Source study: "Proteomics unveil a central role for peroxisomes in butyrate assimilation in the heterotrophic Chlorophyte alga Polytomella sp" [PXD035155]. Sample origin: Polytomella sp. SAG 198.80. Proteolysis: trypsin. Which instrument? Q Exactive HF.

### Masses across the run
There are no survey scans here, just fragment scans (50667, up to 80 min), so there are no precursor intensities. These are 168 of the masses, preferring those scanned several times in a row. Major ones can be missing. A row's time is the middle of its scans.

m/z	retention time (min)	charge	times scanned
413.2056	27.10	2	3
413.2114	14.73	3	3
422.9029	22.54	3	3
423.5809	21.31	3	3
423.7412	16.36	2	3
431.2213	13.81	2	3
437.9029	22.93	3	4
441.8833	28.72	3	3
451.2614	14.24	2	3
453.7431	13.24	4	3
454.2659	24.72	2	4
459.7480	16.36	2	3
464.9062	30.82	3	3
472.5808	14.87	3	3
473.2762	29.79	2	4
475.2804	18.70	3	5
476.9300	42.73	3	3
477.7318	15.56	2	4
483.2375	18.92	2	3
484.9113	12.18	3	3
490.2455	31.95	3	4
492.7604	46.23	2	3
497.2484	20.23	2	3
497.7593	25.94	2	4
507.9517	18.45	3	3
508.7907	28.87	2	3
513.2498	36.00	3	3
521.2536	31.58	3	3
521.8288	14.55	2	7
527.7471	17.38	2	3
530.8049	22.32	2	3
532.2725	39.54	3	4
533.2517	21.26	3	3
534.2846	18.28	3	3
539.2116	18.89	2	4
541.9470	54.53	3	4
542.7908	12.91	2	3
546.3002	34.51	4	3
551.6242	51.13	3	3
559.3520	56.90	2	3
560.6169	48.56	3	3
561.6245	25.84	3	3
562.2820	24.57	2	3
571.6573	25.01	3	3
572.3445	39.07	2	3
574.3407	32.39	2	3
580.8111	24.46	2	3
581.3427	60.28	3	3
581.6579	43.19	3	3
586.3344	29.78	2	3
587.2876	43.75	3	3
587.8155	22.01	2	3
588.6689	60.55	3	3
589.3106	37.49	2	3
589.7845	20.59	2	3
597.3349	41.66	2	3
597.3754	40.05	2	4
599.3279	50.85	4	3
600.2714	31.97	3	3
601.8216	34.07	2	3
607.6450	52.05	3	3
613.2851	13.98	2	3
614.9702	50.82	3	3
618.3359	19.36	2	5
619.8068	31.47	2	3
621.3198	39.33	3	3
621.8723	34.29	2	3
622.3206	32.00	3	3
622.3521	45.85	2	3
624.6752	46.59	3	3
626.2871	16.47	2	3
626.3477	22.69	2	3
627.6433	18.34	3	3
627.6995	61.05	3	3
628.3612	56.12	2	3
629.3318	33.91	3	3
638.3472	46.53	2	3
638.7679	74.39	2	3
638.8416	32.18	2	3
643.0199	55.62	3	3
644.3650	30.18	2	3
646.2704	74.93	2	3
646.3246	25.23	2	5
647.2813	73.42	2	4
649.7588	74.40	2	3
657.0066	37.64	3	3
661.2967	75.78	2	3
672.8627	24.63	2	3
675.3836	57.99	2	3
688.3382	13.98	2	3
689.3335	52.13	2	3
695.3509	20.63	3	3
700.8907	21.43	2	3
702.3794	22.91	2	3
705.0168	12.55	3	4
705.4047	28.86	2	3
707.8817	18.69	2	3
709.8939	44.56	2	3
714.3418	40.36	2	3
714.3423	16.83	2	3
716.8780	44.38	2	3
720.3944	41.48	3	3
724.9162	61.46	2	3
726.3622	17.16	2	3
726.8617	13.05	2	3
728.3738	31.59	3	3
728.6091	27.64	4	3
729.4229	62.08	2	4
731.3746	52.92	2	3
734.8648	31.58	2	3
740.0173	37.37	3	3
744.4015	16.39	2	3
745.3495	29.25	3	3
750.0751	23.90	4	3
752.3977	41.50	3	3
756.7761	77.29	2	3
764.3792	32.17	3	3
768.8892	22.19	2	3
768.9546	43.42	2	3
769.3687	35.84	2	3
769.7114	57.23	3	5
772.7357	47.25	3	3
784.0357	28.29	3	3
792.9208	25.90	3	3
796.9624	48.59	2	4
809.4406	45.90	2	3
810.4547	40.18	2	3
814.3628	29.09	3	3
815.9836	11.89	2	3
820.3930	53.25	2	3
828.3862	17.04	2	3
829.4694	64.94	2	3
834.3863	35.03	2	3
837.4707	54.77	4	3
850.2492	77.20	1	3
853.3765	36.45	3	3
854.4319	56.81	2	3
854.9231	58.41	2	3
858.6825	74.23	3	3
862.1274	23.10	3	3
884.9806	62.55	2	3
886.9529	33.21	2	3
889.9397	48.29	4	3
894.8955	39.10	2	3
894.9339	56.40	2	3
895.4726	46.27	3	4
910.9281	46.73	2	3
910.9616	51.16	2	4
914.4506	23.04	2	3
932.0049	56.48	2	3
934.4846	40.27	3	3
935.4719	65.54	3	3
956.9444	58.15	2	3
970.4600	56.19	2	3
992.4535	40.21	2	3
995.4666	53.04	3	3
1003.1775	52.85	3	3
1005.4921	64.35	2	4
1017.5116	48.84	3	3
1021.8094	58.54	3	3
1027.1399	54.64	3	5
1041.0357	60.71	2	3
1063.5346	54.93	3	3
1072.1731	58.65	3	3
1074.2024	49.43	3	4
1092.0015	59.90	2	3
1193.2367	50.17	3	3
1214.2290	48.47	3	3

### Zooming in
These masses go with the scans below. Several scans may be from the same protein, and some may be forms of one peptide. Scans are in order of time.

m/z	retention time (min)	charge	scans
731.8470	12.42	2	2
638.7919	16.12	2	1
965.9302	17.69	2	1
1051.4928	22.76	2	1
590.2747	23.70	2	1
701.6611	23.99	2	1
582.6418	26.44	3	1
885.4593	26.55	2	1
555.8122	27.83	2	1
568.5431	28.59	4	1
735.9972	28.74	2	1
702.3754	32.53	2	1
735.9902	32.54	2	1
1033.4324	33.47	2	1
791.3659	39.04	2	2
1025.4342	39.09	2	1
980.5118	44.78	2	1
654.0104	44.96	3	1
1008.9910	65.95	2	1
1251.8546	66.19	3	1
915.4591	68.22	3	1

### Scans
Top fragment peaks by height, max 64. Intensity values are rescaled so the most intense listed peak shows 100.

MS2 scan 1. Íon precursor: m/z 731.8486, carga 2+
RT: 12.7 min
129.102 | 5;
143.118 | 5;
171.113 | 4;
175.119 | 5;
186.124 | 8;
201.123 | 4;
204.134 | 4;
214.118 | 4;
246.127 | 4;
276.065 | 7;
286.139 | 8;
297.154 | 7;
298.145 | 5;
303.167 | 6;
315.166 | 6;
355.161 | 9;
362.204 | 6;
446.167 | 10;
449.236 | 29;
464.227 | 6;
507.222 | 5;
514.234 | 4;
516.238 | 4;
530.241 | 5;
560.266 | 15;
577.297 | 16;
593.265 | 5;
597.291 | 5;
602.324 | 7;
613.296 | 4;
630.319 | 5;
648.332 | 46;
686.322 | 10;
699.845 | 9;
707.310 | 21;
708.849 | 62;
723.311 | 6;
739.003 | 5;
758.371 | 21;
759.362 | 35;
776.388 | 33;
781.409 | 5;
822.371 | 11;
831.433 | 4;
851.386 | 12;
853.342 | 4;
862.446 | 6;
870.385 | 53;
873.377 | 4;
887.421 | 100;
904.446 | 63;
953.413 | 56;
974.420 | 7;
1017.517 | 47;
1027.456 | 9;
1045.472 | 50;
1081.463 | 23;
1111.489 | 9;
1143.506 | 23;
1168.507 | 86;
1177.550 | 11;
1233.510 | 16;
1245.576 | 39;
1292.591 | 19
Fragment assignments: [(129.10, "y1-H2O+"), (143.12, "a2+"), (171.11, "b2+"), (186.12, "y2-H2O+"), (204.13, "y2+"), (276.07, "int DC(+57.02)"), (286.14, "b3+"), (362.20, "y4+"), (446.17, "b4+"), (449.24, "y5+"), (530.24, "int C(+57.02)IQQ"), (560.27, "y6-NH3+"), (577.30, "y6+"), (630.32, "y7-H2O+"), (648.33, "y7+"), (758.37, "y8-H2O+"), (759.36, "y8-NH3+"), (776.39, "y8+"), (887.42, "y9-NH3+"), (904.45, "y9+"), (1177.55, "y11+"), (1292.59, "y12+")]
Potential peptides:
1. GLDC(+57.02)IQQAQSGTGK, probability 99%

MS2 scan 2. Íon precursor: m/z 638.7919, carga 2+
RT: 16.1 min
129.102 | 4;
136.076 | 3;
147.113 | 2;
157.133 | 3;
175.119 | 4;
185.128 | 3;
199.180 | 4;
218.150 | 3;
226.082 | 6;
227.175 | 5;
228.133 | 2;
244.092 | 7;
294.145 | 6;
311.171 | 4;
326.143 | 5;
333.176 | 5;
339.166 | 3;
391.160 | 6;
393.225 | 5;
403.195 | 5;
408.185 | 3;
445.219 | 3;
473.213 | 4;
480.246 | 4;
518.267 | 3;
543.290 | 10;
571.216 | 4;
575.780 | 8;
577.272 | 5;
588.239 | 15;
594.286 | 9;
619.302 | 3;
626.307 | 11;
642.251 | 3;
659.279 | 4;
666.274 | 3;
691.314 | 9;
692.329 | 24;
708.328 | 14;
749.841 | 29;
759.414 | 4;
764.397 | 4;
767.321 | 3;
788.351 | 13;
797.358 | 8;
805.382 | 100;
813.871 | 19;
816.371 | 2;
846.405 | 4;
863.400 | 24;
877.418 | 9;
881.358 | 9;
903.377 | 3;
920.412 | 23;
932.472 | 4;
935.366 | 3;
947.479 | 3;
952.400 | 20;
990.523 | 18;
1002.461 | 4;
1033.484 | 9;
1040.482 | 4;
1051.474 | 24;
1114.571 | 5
Fragment assignments: [(129.10, "y1-H2O+"), (147.11, "y1+"), (218.15, "y2+"), (226.08, "b2-H2O+"), (228.13, "int NL"), (244.09, "b2+"), (326.14, "int PNN"), (333.18, "y3+"), (339.17, "b3-H2O+"), (403.20, "y7++"), (473.21, "int PNNF"), (480.25, "y4+"), (588.24, "int PNNFD"), (594.29, "y5+"), (659.28, "int PNNFDA"), (666.27, "b6-NH3+"), (708.33, "y6+"), (788.35, "y7-NH3+"), (805.38, "y7+"), (903.38, "y8-NH3+"), (920.41, "y8+"), (1033.48, "y9+")]
Potential peptides:
1. ENLDPNNFDAK, probability 99%

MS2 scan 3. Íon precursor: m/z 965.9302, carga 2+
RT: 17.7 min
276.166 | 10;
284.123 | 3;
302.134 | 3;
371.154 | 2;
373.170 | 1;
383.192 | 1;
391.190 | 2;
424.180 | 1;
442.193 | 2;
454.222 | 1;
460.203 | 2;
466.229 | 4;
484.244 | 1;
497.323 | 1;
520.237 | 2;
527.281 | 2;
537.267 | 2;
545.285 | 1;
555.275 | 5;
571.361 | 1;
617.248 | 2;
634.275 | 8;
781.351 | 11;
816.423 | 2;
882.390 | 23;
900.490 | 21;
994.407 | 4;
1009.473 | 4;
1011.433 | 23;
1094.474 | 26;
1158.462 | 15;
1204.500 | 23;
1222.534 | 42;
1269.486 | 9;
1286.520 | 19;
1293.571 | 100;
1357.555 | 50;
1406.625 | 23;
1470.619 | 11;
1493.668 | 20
Fragment assignments: no assignments
Potential peptides: unidentified

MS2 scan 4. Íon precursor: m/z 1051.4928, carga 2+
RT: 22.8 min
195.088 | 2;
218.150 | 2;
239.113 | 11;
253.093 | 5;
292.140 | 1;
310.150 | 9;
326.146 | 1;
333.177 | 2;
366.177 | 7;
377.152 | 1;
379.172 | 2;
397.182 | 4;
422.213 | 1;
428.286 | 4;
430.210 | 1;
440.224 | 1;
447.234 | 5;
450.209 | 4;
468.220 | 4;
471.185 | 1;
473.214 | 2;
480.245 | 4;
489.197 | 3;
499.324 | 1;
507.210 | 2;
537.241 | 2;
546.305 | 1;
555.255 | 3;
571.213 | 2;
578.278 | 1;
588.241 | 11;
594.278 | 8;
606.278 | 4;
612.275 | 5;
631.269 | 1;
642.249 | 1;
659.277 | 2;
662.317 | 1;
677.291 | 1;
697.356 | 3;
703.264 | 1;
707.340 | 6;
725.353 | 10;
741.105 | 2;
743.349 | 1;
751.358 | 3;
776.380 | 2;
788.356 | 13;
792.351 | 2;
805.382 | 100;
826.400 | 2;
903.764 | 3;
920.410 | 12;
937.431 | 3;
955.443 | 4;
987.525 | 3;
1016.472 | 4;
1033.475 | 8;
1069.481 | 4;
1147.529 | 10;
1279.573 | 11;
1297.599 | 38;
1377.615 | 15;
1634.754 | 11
Against scan 2, this peptide measures about 825.40 Da heavier. The peaks in common include that scan's y2+, y3+, y4+, y5+, y7+, y8+ and y9+. Moved by the same mass: scan 2's b2+ to 1069.48 (b11+ here).
Fragment assignments: [(218.15, "y2+"), (239.11, "b2+"), (292.14, "b3-H2O+"), (310.15, "b3+"), (326.15, "int PNN"), (333.18, "y3+"), (379.17, "b4-H2O+"), (397.18, "b4+"), (440.22, "a5+"), (450.21, "b5-H2O+"), (468.22, "b5+"), (473.21, "int PNNF"), (480.25, "y4+"), (537.24, "b6-H2O+"), (555.26, "b6+"), (588.24, "int PNNFD"), (594.28, "y5+"), (612.28, "b7+"), (659.28, "int PNNFDA"), (697.36, "a8+"), (707.34, "b8-H2O+"), (725.35, "b8+"), (788.36, "y7-NH3+"), (805.38, "y7+"), (826.40, "b9+"), (920.41, "y8+"), (937.43, "b10-H2O+"), (955.44, "b10+"), (1016.47, "y9-NH3+"), (1033.48, "y9+"), (1069.48, "b11+"), (1147.53, "y10+"), (1279.57, "b13-H2O+"), (1297.60, "b13+"), (1377.62, "y12+"), (1634.75, "y15+")]
Potential peptides:
1. THASASGLTENLDPNNFDAK, probability 99%

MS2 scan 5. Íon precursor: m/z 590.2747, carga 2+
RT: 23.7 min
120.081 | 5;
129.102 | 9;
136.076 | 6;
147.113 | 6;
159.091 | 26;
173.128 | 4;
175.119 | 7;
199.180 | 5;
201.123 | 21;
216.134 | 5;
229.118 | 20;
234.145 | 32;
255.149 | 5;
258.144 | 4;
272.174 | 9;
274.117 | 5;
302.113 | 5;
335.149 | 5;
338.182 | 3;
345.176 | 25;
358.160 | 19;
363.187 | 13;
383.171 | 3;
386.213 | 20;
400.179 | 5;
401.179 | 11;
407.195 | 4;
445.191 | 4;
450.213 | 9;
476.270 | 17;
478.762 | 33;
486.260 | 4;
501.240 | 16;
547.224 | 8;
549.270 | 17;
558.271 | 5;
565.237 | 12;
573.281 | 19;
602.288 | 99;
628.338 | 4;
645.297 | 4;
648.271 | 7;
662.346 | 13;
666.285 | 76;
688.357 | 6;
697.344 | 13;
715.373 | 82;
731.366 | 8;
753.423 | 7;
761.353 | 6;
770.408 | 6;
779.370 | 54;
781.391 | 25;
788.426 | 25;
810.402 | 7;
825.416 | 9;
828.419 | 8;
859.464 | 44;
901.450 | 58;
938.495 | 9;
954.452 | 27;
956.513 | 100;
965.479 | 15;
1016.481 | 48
Fragment assignments: [(159.09, "immonium W"), (175.12, "y1+"), (274.12, "y4-H2O++"), (383.17, "b3-H2O+"), (386.21, "y3-CH4SO+"), (401.18, "b3+"), (450.21, "y3+"), (501.24, "y4-CH4SO+"), (547.22, "y4-H2O+"), (565.24, "y4+"), (602.29, "y5-CH4SO+"), (648.27, "y5-H2O+"), (666.29, "y5+"), (715.37, "y6-CH4SO+"), (761.35, "y6-H2O+"), (779.37, "y6+"), (901.45, "y7-CH4SO+"), (1016.48, "y8-CH4SO+")]
Potential peptides:
1. VDWLTDQM(+15.99)R, probability 99%

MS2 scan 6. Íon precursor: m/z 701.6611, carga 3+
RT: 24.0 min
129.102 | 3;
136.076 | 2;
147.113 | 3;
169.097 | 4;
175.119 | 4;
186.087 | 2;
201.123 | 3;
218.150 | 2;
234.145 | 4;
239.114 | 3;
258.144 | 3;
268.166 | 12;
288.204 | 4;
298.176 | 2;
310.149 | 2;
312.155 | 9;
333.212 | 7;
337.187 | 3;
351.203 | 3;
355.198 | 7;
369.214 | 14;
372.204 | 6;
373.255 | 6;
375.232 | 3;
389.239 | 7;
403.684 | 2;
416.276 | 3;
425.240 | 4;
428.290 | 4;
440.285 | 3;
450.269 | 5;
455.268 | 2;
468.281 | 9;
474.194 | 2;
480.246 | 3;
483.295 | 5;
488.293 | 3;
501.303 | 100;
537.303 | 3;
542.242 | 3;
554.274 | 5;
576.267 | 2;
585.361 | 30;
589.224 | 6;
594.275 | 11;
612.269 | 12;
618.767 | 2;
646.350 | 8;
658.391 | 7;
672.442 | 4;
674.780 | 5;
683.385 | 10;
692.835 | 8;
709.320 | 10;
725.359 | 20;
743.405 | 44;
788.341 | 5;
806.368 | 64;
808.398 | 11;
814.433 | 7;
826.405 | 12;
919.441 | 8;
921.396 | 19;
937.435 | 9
Against scan 4, this peptide measures about 0.99 Da heavier. Recurring here: scan 4's b2+, b3+, b7+, b8+, b9+, y2+ and y4+. Moved by the same mass: that scan's y7+ to 806.37, y8+ to 921.40.
Fragment assignments: [(129.10, "y1-H2O+"), (147.11, "y1+"), (201.12, "y2-NH3+"), (218.15, "y2+"), (239.11, "b2+"), (258.14, "int SGL"), (310.15, "b3+"), (403.68, "y7++"), (480.25, "y4+"), (589.22, "int PNN(+0.98)FD"), (612.27, "b7+"), (709.32, "y6+"), (725.36, "b8+"), (806.37, "y7+"), (808.40, "b9-H2O+"), (826.41, "b9+"), (921.40, "y8+"), (937.44, "b10-H2O+")]
Potential peptides:
1. THASASGLTENLDPNN(+0.98)FDAK, probability 50%
2. THASASGLTENLDPN(+0.98)NFDAK, probability 50%
These differ only in where the modification sits.

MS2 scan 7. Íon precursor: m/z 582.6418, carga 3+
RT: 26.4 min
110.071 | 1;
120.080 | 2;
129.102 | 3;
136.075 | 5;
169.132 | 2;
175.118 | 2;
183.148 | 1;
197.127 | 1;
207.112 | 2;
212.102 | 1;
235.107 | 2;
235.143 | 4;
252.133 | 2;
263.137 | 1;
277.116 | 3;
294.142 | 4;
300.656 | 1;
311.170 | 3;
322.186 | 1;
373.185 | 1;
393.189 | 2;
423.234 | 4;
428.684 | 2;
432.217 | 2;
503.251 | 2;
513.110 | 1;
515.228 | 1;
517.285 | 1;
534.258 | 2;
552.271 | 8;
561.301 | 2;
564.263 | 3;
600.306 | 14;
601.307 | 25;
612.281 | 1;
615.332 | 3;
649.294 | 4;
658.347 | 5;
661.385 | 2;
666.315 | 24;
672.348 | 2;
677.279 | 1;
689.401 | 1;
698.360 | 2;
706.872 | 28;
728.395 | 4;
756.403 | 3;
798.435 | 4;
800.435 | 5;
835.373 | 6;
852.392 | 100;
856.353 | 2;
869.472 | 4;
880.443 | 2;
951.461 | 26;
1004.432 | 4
Fragment assignments: [(136.08, "immonium Y"), (175.12, "y1+"), (207.11, "a2+"), (235.11, "b2+"), (517.29, "y4+"), (552.27, "y9++"), (658.35, "y11++"), (698.36, "y12-NH3++"), (706.87, "y12++"), (756.40, "y13++")]
Potential peptides:
1. AYVPIVLEQTDRGER, probability 90%

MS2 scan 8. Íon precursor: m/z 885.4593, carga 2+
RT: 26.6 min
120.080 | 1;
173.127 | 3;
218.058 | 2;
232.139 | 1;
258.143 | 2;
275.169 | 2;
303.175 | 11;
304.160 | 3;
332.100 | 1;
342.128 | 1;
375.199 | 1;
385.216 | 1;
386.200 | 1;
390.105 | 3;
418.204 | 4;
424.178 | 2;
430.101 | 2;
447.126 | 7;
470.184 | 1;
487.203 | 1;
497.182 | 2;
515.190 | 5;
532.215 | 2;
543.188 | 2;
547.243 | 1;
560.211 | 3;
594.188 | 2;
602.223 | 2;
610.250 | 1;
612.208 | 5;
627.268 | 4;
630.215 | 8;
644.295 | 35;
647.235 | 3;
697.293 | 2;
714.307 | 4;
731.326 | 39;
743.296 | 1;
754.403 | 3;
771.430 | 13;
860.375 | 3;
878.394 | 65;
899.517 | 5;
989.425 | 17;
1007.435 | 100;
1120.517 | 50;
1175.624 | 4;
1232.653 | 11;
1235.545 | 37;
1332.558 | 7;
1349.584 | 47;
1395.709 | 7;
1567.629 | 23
Fragment assignments: [(120.08, "immonium F"), (258.14, "y2-NH3+"), (275.17, "y2+"), (304.16, "b3+"), (375.20, "b4+"), (385.22, "y3-H2O+"), (386.20, "y3-NH3+"), (754.40, "y7-NH3+"), (771.43, "y7+"), (899.52, "y8+"), (1175.62, "y10+"), (1232.65, "y11+"), (1395.71, "y12+")]
Potential peptides:
1. GVFAYGFEKPSAIQQK, probability 90%
Probably co-isolated: SLGC(+57.02)NDIEFSPEDAGR (2+, m/z 883.88): y2+ 232.14, y3+ 303.18, b5+ 532.22, y5+ 547.24, y6+ 644.30, b6+ 647.24, y7+ 731.33, y8+ 878.39, y9+ 1007.44, y10+ 1120.52, y11+ 1235.55, y12+ 1349.58

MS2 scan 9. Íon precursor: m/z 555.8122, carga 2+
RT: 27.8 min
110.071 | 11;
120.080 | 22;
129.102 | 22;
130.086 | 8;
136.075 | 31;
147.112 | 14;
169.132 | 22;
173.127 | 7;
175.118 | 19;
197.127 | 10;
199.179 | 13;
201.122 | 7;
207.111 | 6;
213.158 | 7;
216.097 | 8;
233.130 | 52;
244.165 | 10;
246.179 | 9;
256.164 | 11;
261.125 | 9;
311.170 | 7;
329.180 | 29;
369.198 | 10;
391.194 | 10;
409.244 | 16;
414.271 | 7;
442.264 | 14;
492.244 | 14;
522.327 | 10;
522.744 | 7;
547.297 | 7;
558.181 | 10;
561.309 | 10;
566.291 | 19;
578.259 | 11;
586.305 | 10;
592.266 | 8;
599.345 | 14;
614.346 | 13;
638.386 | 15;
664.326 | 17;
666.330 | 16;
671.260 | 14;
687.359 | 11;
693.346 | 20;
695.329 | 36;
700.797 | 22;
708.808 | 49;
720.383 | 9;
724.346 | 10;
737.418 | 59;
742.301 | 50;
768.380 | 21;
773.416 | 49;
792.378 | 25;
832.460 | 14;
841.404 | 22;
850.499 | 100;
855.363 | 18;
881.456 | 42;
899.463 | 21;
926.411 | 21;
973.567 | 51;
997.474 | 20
Fragment assignments: [(129.10, "y1-H2O+"), (130.09, "y1-NH3+"), (136.08, "immonium Y"), (147.11, "y1+"), (197.13, "b2-CH4SO+"), (233.13, "a2+"), (246.18, "y2+"), (261.13, "b2+"), (311.17, "int LTN-H2O"), (329.18, "int LTN"), (391.19, "int NLY"), (409.24, "y3+"), (442.26, "int ILTN"), (492.24, "int TNLY"), (522.33, "y4+"), (547.30, "p-NH3++"), (638.39, "b6-CH4SO+"), (720.38, "y6-NH3+"), (737.42, "y6+"), (850.50, "y7+")]
Potential peptides:
1. M(+15.99)ILTNLYVK, probability 99%

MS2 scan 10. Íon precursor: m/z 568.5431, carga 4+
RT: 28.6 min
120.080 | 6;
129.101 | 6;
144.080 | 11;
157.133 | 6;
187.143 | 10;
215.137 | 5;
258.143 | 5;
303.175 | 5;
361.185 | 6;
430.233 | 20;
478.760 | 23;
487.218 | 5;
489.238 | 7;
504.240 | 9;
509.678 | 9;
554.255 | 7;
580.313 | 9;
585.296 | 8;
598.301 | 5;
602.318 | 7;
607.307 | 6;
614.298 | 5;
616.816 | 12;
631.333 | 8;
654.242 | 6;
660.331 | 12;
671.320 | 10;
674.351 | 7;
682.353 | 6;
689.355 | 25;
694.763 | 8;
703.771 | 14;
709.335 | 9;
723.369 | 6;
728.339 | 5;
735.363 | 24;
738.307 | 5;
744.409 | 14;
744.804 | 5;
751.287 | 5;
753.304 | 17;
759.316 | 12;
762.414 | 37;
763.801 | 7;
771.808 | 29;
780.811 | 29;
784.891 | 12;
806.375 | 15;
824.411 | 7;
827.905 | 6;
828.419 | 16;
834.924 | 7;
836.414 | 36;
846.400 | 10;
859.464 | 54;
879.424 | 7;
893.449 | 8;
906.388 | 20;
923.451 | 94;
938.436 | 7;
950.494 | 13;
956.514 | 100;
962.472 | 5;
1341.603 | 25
Fragment assignments: [(120.08, "immonium F"), (129.10, "y1-H2O+"), (258.14, "y2-NH3+"), (614.30, "y5-NH3+"), (631.33, "y5+"), (671.32, "y11++"), (735.36, "y12++"), (744.41, "y6+"), (784.89, "y13++"), (950.49, "y8-H2O+"), (1341.60, "y11+")]
Potential peptides:
1. GTAINFVVKEDESHLQDIQK, probability 60%

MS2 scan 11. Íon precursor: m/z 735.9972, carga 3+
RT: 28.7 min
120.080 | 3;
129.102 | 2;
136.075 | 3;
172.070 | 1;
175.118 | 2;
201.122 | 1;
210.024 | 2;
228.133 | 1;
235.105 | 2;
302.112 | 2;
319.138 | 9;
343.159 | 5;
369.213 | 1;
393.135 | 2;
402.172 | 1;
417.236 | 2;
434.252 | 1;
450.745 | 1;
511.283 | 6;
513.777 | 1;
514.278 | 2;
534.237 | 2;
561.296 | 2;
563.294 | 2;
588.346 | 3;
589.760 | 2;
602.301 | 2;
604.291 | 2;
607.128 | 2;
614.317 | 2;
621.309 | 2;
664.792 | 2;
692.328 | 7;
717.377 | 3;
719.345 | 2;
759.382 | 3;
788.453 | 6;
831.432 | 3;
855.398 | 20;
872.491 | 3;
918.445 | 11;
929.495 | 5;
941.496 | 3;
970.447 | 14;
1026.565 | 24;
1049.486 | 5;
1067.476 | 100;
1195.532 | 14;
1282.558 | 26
Fragment assignments: [(120.08, "immonium F"), (136.08, "immonium Y"), (172.07, "b2+"), (175.12, "y1+"), (228.13, "int LN"), (302.11, "b3-NH3+"), (319.14, "b3+"), (343.16, "int LND"), (393.14, "int NDY"), (434.25, "y3+"), (534.24, "y8++"), (563.29, "y4+"), (589.76, "y9-NH3++"), (692.33, "y5+"), (855.40, "y6+"), (1067.48, "y8+"), (1195.53, "y9+"), (1282.56, "y10+")]
Potential peptides:
1. NGFVLNDYSQPDYEEMKR at M+1, probability 65%
2. NGFVLN(+0.98)DYSQPDYEEMKR, probability 30%
A deamidated peptide is hard to tell from a heavier isotope of the unmodified one.

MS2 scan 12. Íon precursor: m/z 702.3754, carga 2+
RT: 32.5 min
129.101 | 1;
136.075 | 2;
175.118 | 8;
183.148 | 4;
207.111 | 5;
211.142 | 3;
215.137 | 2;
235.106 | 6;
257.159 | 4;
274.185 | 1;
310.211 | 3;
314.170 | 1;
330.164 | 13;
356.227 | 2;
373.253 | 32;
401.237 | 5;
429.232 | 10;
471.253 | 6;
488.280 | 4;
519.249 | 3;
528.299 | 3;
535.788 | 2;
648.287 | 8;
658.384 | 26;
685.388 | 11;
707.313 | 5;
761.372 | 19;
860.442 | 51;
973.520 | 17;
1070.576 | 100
Relative to scan 7, this peptide measures about 342.17 Da lighter. The peaks in common include scan 7's b2+ and y1+. Moved by the same mass, divided by the ion's charge: that scan's y12++ to 535.79 (y9++ here).
Fragment assignments: [(136.08, "immonium Y"), (175.12, "y1+"), (183.15, "int PI-CO"), (207.11, "a2+"), (211.14, "int PI"), (235.11, "b2+"), (310.21, "int VPI"), (519.25, "y4+"), (535.79, "y9++"), (648.29, "y5+"), (761.37, "y6+"), (860.44, "y7+"), (973.52, "y8+"), (1070.58, "y9+")]
Potential peptides:
1. AYVPIVLEQTDR, probability 99%

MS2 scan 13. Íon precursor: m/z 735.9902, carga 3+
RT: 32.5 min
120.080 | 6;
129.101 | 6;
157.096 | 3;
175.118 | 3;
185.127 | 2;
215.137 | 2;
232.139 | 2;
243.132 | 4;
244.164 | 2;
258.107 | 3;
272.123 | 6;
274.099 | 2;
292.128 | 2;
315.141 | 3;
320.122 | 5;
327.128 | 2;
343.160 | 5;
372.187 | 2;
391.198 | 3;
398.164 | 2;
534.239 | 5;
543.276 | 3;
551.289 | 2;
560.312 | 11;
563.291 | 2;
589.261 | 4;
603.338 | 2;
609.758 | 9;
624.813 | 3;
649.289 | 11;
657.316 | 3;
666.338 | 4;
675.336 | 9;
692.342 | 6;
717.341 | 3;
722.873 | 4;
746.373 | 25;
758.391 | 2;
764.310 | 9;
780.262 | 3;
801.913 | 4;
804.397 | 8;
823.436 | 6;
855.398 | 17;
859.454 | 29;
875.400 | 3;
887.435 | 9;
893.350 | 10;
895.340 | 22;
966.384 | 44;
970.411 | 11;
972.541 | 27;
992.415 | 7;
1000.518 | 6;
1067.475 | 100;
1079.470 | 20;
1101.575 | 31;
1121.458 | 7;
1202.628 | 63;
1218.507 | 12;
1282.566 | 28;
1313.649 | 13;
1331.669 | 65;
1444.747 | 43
Fragment assignments: [(120.08, "immonium F"), (175.12, "y1+"), (292.13, "a3+"), (320.12, "b3+"), (343.16, "int LND"), (534.24, "y8++"), (563.29, "y4+"), (589.26, "y9-H2O++"), (692.34, "y5+"), (855.40, "y6+"), (970.41, "y7+"), (1067.48, "y8+"), (1282.57, "y10+")]
Potential peptides:
1. N(+0.98)GFVLNDYSQPDYEEMKR, probability 85%

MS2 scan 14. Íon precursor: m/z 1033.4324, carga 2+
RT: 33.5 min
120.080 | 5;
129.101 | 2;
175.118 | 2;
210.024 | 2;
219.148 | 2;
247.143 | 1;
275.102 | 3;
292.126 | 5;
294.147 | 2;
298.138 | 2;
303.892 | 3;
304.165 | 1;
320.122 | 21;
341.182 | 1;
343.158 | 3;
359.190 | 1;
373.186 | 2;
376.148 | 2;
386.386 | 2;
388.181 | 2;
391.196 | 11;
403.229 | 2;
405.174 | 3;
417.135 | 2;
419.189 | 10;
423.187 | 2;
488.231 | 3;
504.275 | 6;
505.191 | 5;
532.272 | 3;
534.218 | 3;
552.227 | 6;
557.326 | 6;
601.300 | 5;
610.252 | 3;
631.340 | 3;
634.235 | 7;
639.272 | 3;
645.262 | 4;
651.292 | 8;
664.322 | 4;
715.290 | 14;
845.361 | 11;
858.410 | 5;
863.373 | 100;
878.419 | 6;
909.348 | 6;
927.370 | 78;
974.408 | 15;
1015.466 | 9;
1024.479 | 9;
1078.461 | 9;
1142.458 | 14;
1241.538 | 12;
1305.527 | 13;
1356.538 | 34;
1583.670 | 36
Against scan 13, the neutral mass is about 140.10 Da lighter. The peaks in common include scan 13's b3+. Moved by the same mass: scan 13's y4+ to 423.19 (y3+ here), y6+ to 715.29 (y5+ here), y8+ to 927.37 (y7+ here), y10+ to 1142.46 (y9+ here).
Fragment assignments: [(120.08, "immonium F"), (129.10, "y1-H2O+"), (292.13, "a3+"), (294.15, "y2+"), (304.17, "int GFV"), (320.12, "b3+"), (343.16, "int LND"), (359.19, "y3-CH4SO+"), (376.15, "int PDY"), (391.20, "a4+"), (405.17, "y3-H2O+"), (419.19, "b4+"), (423.19, "y3+"), (488.23, "y4-CH4SO+"), (504.28, "a5+"), (505.19, "int PDYE"), (532.27, "b5+"), (534.22, "y4-H2O+"), (552.23, "y4+"), (651.29, "y5-CH4SO+"), (715.29, "y5+"), (863.37, "y7-CH4SO+"), (927.37, "y7+"), (1078.46, "y9-CH4SO+"), (1142.46, "y9+"), (1305.53, "y10+"), (1583.67, "y13-CH4SO+")]
Potential peptides:
1. N(+0.98)GFVLNDYSQPDYEEM(+15.99)K, probability 98%

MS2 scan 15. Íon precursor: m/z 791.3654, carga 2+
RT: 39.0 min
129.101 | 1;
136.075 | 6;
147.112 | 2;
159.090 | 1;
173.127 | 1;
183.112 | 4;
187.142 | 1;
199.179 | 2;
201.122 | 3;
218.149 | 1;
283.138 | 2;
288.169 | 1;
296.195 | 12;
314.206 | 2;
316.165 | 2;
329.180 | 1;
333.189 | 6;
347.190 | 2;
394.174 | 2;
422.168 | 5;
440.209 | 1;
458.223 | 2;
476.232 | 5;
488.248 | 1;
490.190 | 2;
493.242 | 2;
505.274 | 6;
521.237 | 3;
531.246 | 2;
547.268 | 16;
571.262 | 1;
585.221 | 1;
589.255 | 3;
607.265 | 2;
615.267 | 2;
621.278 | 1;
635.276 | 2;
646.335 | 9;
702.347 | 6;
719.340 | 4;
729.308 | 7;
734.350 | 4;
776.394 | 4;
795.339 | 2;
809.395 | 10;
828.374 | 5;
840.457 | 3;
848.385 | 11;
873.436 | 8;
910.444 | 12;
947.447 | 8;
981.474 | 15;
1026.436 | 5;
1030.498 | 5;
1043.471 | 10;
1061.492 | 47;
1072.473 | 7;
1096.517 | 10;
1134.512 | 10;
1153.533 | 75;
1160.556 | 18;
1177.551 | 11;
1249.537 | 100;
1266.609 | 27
Fragment assignments: [(129.10, "y1-H2O+"), (136.08, "immonium Y"), (147.11, "y1+"), (159.09, "immonium W"), (316.17, "y2-NH3+"), (333.19, "y2+"), (394.17, "a3+"), (422.17, "b3+"), (493.24, "a4+"), (521.24, "b4+"), (531.25, "y8++"), (635.28, "b5+"), (719.34, "y5+"), (734.35, "b6+"), (848.39, "y6+"), (947.45, "y7+"), (1043.47, "y8-H2O+"), (1061.49, "y8+"), (1134.51, "b9+"), (1160.56, "y9+"), (1249.54, "b10+")]
Potential peptides:
1. (-17.03)-QFYVNVERDDWK, probability 99%
Probably co-isolated: VTLLGDATYVAEEAK (2+, m/z 790.41): b2+ 201.12, y2+ 218.15, b3+ 314.21, y3+ 347.19, y4+ 476.23, y5+ 547.27, y6+ 646.34, y7+ 809.40, y8+ 910.44, y9+ 981.47, y11+ 1153.53, y12+ 1266.61

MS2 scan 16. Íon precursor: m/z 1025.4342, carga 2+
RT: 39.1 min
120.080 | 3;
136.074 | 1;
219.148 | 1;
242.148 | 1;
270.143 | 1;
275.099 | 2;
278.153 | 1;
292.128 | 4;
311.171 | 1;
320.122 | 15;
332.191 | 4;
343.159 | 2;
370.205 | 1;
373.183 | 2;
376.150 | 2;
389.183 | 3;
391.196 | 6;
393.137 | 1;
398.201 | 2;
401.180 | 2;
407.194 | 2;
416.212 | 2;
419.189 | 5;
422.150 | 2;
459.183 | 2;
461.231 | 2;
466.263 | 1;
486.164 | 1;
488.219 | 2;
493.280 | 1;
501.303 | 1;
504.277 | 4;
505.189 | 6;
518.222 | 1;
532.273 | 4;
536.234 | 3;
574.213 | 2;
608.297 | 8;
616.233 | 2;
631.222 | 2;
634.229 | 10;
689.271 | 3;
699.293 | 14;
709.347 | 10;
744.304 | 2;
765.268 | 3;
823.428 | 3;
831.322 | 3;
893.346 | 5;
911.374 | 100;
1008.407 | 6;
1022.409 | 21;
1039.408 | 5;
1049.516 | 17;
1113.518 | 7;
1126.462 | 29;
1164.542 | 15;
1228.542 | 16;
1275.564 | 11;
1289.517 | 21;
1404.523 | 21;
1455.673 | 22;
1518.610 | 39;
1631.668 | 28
Against scan 14, this peptide measures about 16.00 Da lighter. Recurring here: that scan's b3+, b4+ and b5+. Shifted by that mass: that scan's y2+ to 278.15, y3+ to 407.19, y4+ to 536.23, y5+ to 699.29, y7+ to 911.37.
Fragment assignments: [(120.08, "immonium F"), (136.07, "immonium Y"), (278.15, "y2+"), (292.13, "a3+"), (320.12, "b3+"), (343.16, "int LND"), (376.15, "int PDY"), (389.18, "y3-H2O+"), (391.20, "a4+"), (393.14, "int NDY"), (401.18, "b4-H2O+"), (407.19, "y3+"), (419.19, "b4+"), (422.15, "int YEE"), (504.28, "a5+"), (505.19, "int PDYE"), (518.22, "y4-H2O+"), (532.27, "b5+"), (536.23, "y4+"), (634.23, "int PDYEE"), (699.29, "y5+"), (744.30, "b7-NH3+"), (765.27, "int PDYEEM"), (893.35, "y7-H2O+"), (911.37, "y7+"), (1022.41, "y8-NH3+"), (1126.46, "y9+"), (1289.52, "y10+"), (1518.61, "y12+"), (1631.67, "y13+")]
Potential peptides:
1. N(+0.98)GFVLNDYSQPDYEEMK, probability 95%

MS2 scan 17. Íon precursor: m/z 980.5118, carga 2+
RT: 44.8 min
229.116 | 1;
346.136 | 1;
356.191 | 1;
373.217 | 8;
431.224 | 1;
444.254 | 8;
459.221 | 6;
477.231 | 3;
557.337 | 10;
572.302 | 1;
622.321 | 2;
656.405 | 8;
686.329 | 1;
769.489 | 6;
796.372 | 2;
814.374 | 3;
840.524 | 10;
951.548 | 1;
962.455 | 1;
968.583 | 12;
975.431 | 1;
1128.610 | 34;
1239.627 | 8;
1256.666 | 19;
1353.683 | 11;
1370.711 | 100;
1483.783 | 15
Fragment assignments: [(229.12, "b2+"), (356.19, "y3-NH3+"), (373.22, "y3+"), (444.25, "y4+"), (459.22, "b4-H2O+"), (477.23, "b4+"), (557.34, "y5+"), (572.30, "b5-H2O+"), (656.41, "y6+"), (769.49, "y7+"), (840.52, "y8+"), (951.55, "y9-NH3+"), (968.58, "y9+"), (1128.61, "y10+"), (1256.67, "y11+"), (1353.68, "y12-NH3+"), (1370.71, "y12+"), (1483.78, "y13+")]
Potential peptides:
1. LDFTINQC(+57.02)QALVLAPTR, probability 99%

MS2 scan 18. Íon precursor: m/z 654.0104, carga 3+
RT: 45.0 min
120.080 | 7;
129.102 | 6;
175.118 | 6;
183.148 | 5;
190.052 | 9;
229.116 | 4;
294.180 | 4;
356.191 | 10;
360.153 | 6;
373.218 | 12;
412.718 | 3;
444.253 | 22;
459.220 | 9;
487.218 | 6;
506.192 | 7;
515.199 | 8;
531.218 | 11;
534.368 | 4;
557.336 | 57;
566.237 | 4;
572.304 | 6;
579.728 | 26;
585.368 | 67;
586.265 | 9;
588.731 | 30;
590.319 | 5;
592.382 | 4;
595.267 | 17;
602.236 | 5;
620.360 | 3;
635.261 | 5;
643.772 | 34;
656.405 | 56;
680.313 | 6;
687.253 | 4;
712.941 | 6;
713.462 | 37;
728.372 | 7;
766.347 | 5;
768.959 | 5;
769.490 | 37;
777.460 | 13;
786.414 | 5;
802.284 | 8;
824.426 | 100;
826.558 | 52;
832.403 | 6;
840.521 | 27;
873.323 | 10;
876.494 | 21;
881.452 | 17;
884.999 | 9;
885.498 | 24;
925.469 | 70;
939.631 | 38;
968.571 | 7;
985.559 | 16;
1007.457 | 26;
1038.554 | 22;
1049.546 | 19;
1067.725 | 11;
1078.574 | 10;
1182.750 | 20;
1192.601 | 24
The same neutral mass as scan 17, in a different charge state and at about the same time. Shared peaks include that scan's b2+, y3+, y4+, y5+, y6+, y7+, y8+ and y9+.
Fragment assignments: [(120.08, "immonium F"), (175.12, "y1+"), (229.12, "b2+"), (356.19, "y3-NH3+"), (373.22, "y3+"), (444.25, "y4+"), (459.22, "b4-H2O+"), (557.34, "y5+"), (572.30, "b5-H2O+"), (590.32, "b5+"), (656.41, "y6+"), (769.49, "y7+"), (840.52, "y8+"), (968.57, "y9+")]
Potential peptides:
1. LDFTINQC(+57.02)QALVLAPTR, probability 99%

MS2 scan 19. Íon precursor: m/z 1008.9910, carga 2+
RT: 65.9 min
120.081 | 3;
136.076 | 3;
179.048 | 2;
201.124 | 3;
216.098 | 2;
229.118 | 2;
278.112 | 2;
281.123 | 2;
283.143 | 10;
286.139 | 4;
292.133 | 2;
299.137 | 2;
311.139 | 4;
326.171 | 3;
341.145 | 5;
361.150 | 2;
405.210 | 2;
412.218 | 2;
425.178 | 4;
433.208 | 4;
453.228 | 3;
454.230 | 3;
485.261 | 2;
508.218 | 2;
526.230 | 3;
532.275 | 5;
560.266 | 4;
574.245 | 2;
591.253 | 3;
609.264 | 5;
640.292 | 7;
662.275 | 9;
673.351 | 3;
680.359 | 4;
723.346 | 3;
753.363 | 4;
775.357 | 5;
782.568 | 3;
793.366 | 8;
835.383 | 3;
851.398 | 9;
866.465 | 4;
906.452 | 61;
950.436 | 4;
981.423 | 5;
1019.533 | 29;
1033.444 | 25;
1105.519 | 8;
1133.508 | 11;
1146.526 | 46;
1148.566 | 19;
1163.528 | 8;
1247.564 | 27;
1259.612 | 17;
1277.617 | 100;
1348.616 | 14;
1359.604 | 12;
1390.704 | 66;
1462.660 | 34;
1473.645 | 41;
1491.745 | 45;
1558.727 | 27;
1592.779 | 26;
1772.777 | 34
Fragment assignments: [(120.08, "immonium F"), (136.08, "immonium Y"), (216.10, "int NT"), (278.11, "int YN"), (283.14, "a2+"), (311.14, "b2+"), (341.15, "int PEN"), (425.18, "b3+"), (453.23, "y4+"), (454.23, "int LPEN"), (485.26, "int IEEL"), (508.22, "b4-H2O+"), (526.23, "b4+"), (609.26, "b5-H2O+"), (662.28, "int PENIAD(+21.98)"), (680.36, "y6+"), (723.35, "b6-NH3+"), (851.40, "b7-H2O+"), (906.45, "y8+"), (981.42, "b8-NH3+"), (1019.53, "y9+"), (1148.57, "y10+"), (1259.61, "y11-H2O+"), (1277.62, "y11+"), (1390.70, "y12+"), (1491.75, "y13+"), (1592.78, "y14+"), (1772.78, "b15+")]
Potential peptides:
1. FYNTTIEELPENIADLI with a sodium ion in place of a proton (+21.982 Da) (unlocalised), probability 90%

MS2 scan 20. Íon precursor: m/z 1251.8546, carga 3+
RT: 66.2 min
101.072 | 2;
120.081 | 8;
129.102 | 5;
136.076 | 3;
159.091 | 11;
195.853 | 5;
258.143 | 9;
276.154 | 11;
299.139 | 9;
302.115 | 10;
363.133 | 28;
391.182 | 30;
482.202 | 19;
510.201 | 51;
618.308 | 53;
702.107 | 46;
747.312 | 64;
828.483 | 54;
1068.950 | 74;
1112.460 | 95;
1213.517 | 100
Fragment assignments: [(101.07, "immonium Q"), (120.08, "immonium F"), (129.10, "y1-H2O+"), (159.09, "immonium W"), (258.14, "y2-H2O+"), (276.15, "y2+"), (302.12, "int DW"), (363.13, "b3+"), (391.18, "y3+"), (482.20, "a4+"), (510.20, "b4+"), (618.31, "y5+")]
Potential peptides:
1. M(+15.99)SQFIQNEDNFFTDWEESFETFEAM(+15.99)NLDEK, probability 60%

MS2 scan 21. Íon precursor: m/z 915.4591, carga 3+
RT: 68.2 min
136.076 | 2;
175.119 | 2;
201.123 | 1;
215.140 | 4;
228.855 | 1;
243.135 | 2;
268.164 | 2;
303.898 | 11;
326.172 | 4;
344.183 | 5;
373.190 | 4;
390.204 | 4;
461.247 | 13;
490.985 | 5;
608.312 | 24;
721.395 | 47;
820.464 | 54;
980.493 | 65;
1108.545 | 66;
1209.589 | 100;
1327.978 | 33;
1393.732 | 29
Fragment assignments: [(136.08, "immonium Y"), (175.12, "y1+"), (215.14, "a2+"), (243.14, "b2+"), (326.17, "b3-H2O+"), (344.18, "b3+"), (373.19, "y3-NH3+"), (390.20, "y3+"), (461.25, "y4+"), (608.31, "y5+"), (721.40, "y6+"), (820.46, "y7+"), (980.49, "y8+"), (1108.55, "y9+"), (1209.59, "y10+"), (1393.73, "y12+")]
Potential peptides:
1. LETLC(+57.02)DLYETIAITQC(+57.02)VIFANTR, probability 99%

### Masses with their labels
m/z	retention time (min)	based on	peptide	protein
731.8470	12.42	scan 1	GLDC(+57.02)IQQAQSGTGK	RNA helicase (A0A7S0VIB7)
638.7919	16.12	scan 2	ENLDPNNFDAK	RNA helicase (A0A7S0VIB7)
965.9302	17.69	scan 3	unknown	-
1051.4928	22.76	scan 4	THASASGLTENLDPNNFDAK	RNA helicase (A0A7S0VIB7)
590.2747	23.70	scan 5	VDWLTDQM(+15.99)R	RNA helicase (A0A7S0VIB7)
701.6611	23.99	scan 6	THASASGLTENLDPNN(+0.98)FDAK (site uncertain)	RNA helicase (A0A7S0VIB7)
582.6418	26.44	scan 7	AYVPIVLEQTDRGER	ATP-dependent Clp protease proteolytic subunit (A0A7S0VFV7)
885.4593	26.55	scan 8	GVFAYGFEKPSAIQQK	RNA helicase (A0A7S0VIB7)
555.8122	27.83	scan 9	M(+15.99)ILTNLYVK	ATP-dependent Clp protease proteolytic subunit (A0A7S0VFV7)
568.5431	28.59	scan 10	GTAINFVVKEDESHLQDIQK (uncertain)	RNA helicase (A0A7S0VIB7), if the peptide is right
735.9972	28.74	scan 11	NGFVLNDYSQPDYEEMKR at M+1 (uncertain)	Uncharacterized protein (A0A7S0YPK2)
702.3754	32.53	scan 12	AYVPIVLEQTDR	ATP-dependent Clp protease proteolytic subunit (A0A7S0VFV7)
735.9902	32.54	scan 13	N(+0.98)GFVLNDYSQPDYEEMKR	Uncharacterized protein (A0A7S0YPK2)
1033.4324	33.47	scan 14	N(+0.98)GFVLNDYSQPDYEEM(+15.99)K	Uncharacterized protein (A0A7S0YPK2)
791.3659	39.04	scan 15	(-17.03)-QFYVNVERDDWK	RNA helicase (A0A7S0VIB7)
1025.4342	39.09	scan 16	N(+0.98)GFVLNDYSQPDYEEMK	Uncharacterized protein (A0A7S0YPK2)
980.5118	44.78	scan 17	LDFTINQC(+57.02)QALVLAPTR	RNA helicase (A0A7S0VIB7)
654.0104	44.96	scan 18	LDFTINQC(+57.02)QALVLAPTR	RNA helicase (A0A7S0VIB7)
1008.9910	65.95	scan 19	FYNTTIEELPENIADLI + a sodium ion in place of a proton (+21.982 Da) (site open)	RNA helicase (A0A7S0VIB7)
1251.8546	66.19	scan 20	M(+15.99)SQFIQNEDNFFTDWEESFETFEAM(+15.99)NLDEK (uncertain)	RNA helicase (A0A7S0VIB7), if the peptide is right
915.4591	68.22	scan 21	LETLC(+57.02)DLYETIAITQC(+57.02)VIFANTR	RNA helicase (A0A7S0VIB7)

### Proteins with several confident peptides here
- Scans 1, 2, 4, 5, 6, 8, 15, 17, 18, 19 and 21: 9 peptides of RNA helicase (PPAR00522_LOCUS20516, A0A7S0VIB7, Polytomella parva). These scans cover residues 10-29, 63-78, 86-99, 111-127, 264-298, 301-309 and 406-422 of its 422 residues. Scans 10 and 20 may belong here too.
- Scans 7, 9 and 12: 3 peptides of ATP-dependent Clp protease proteolytic subunit (PPAR00522_LOCUS18045, A0A7S0VFV7, Polytomella parva). These scans cover residues 45-59 and 191-199 of its 277 residues.
- Scans 11, 13, 14 and 16: 2 peptides of Uncharacterized protein (PPAR00522_LOCUS15330, A0A7S0YPK2, Polytomella parva). These scans cover residues 124-141 of its 151 residues.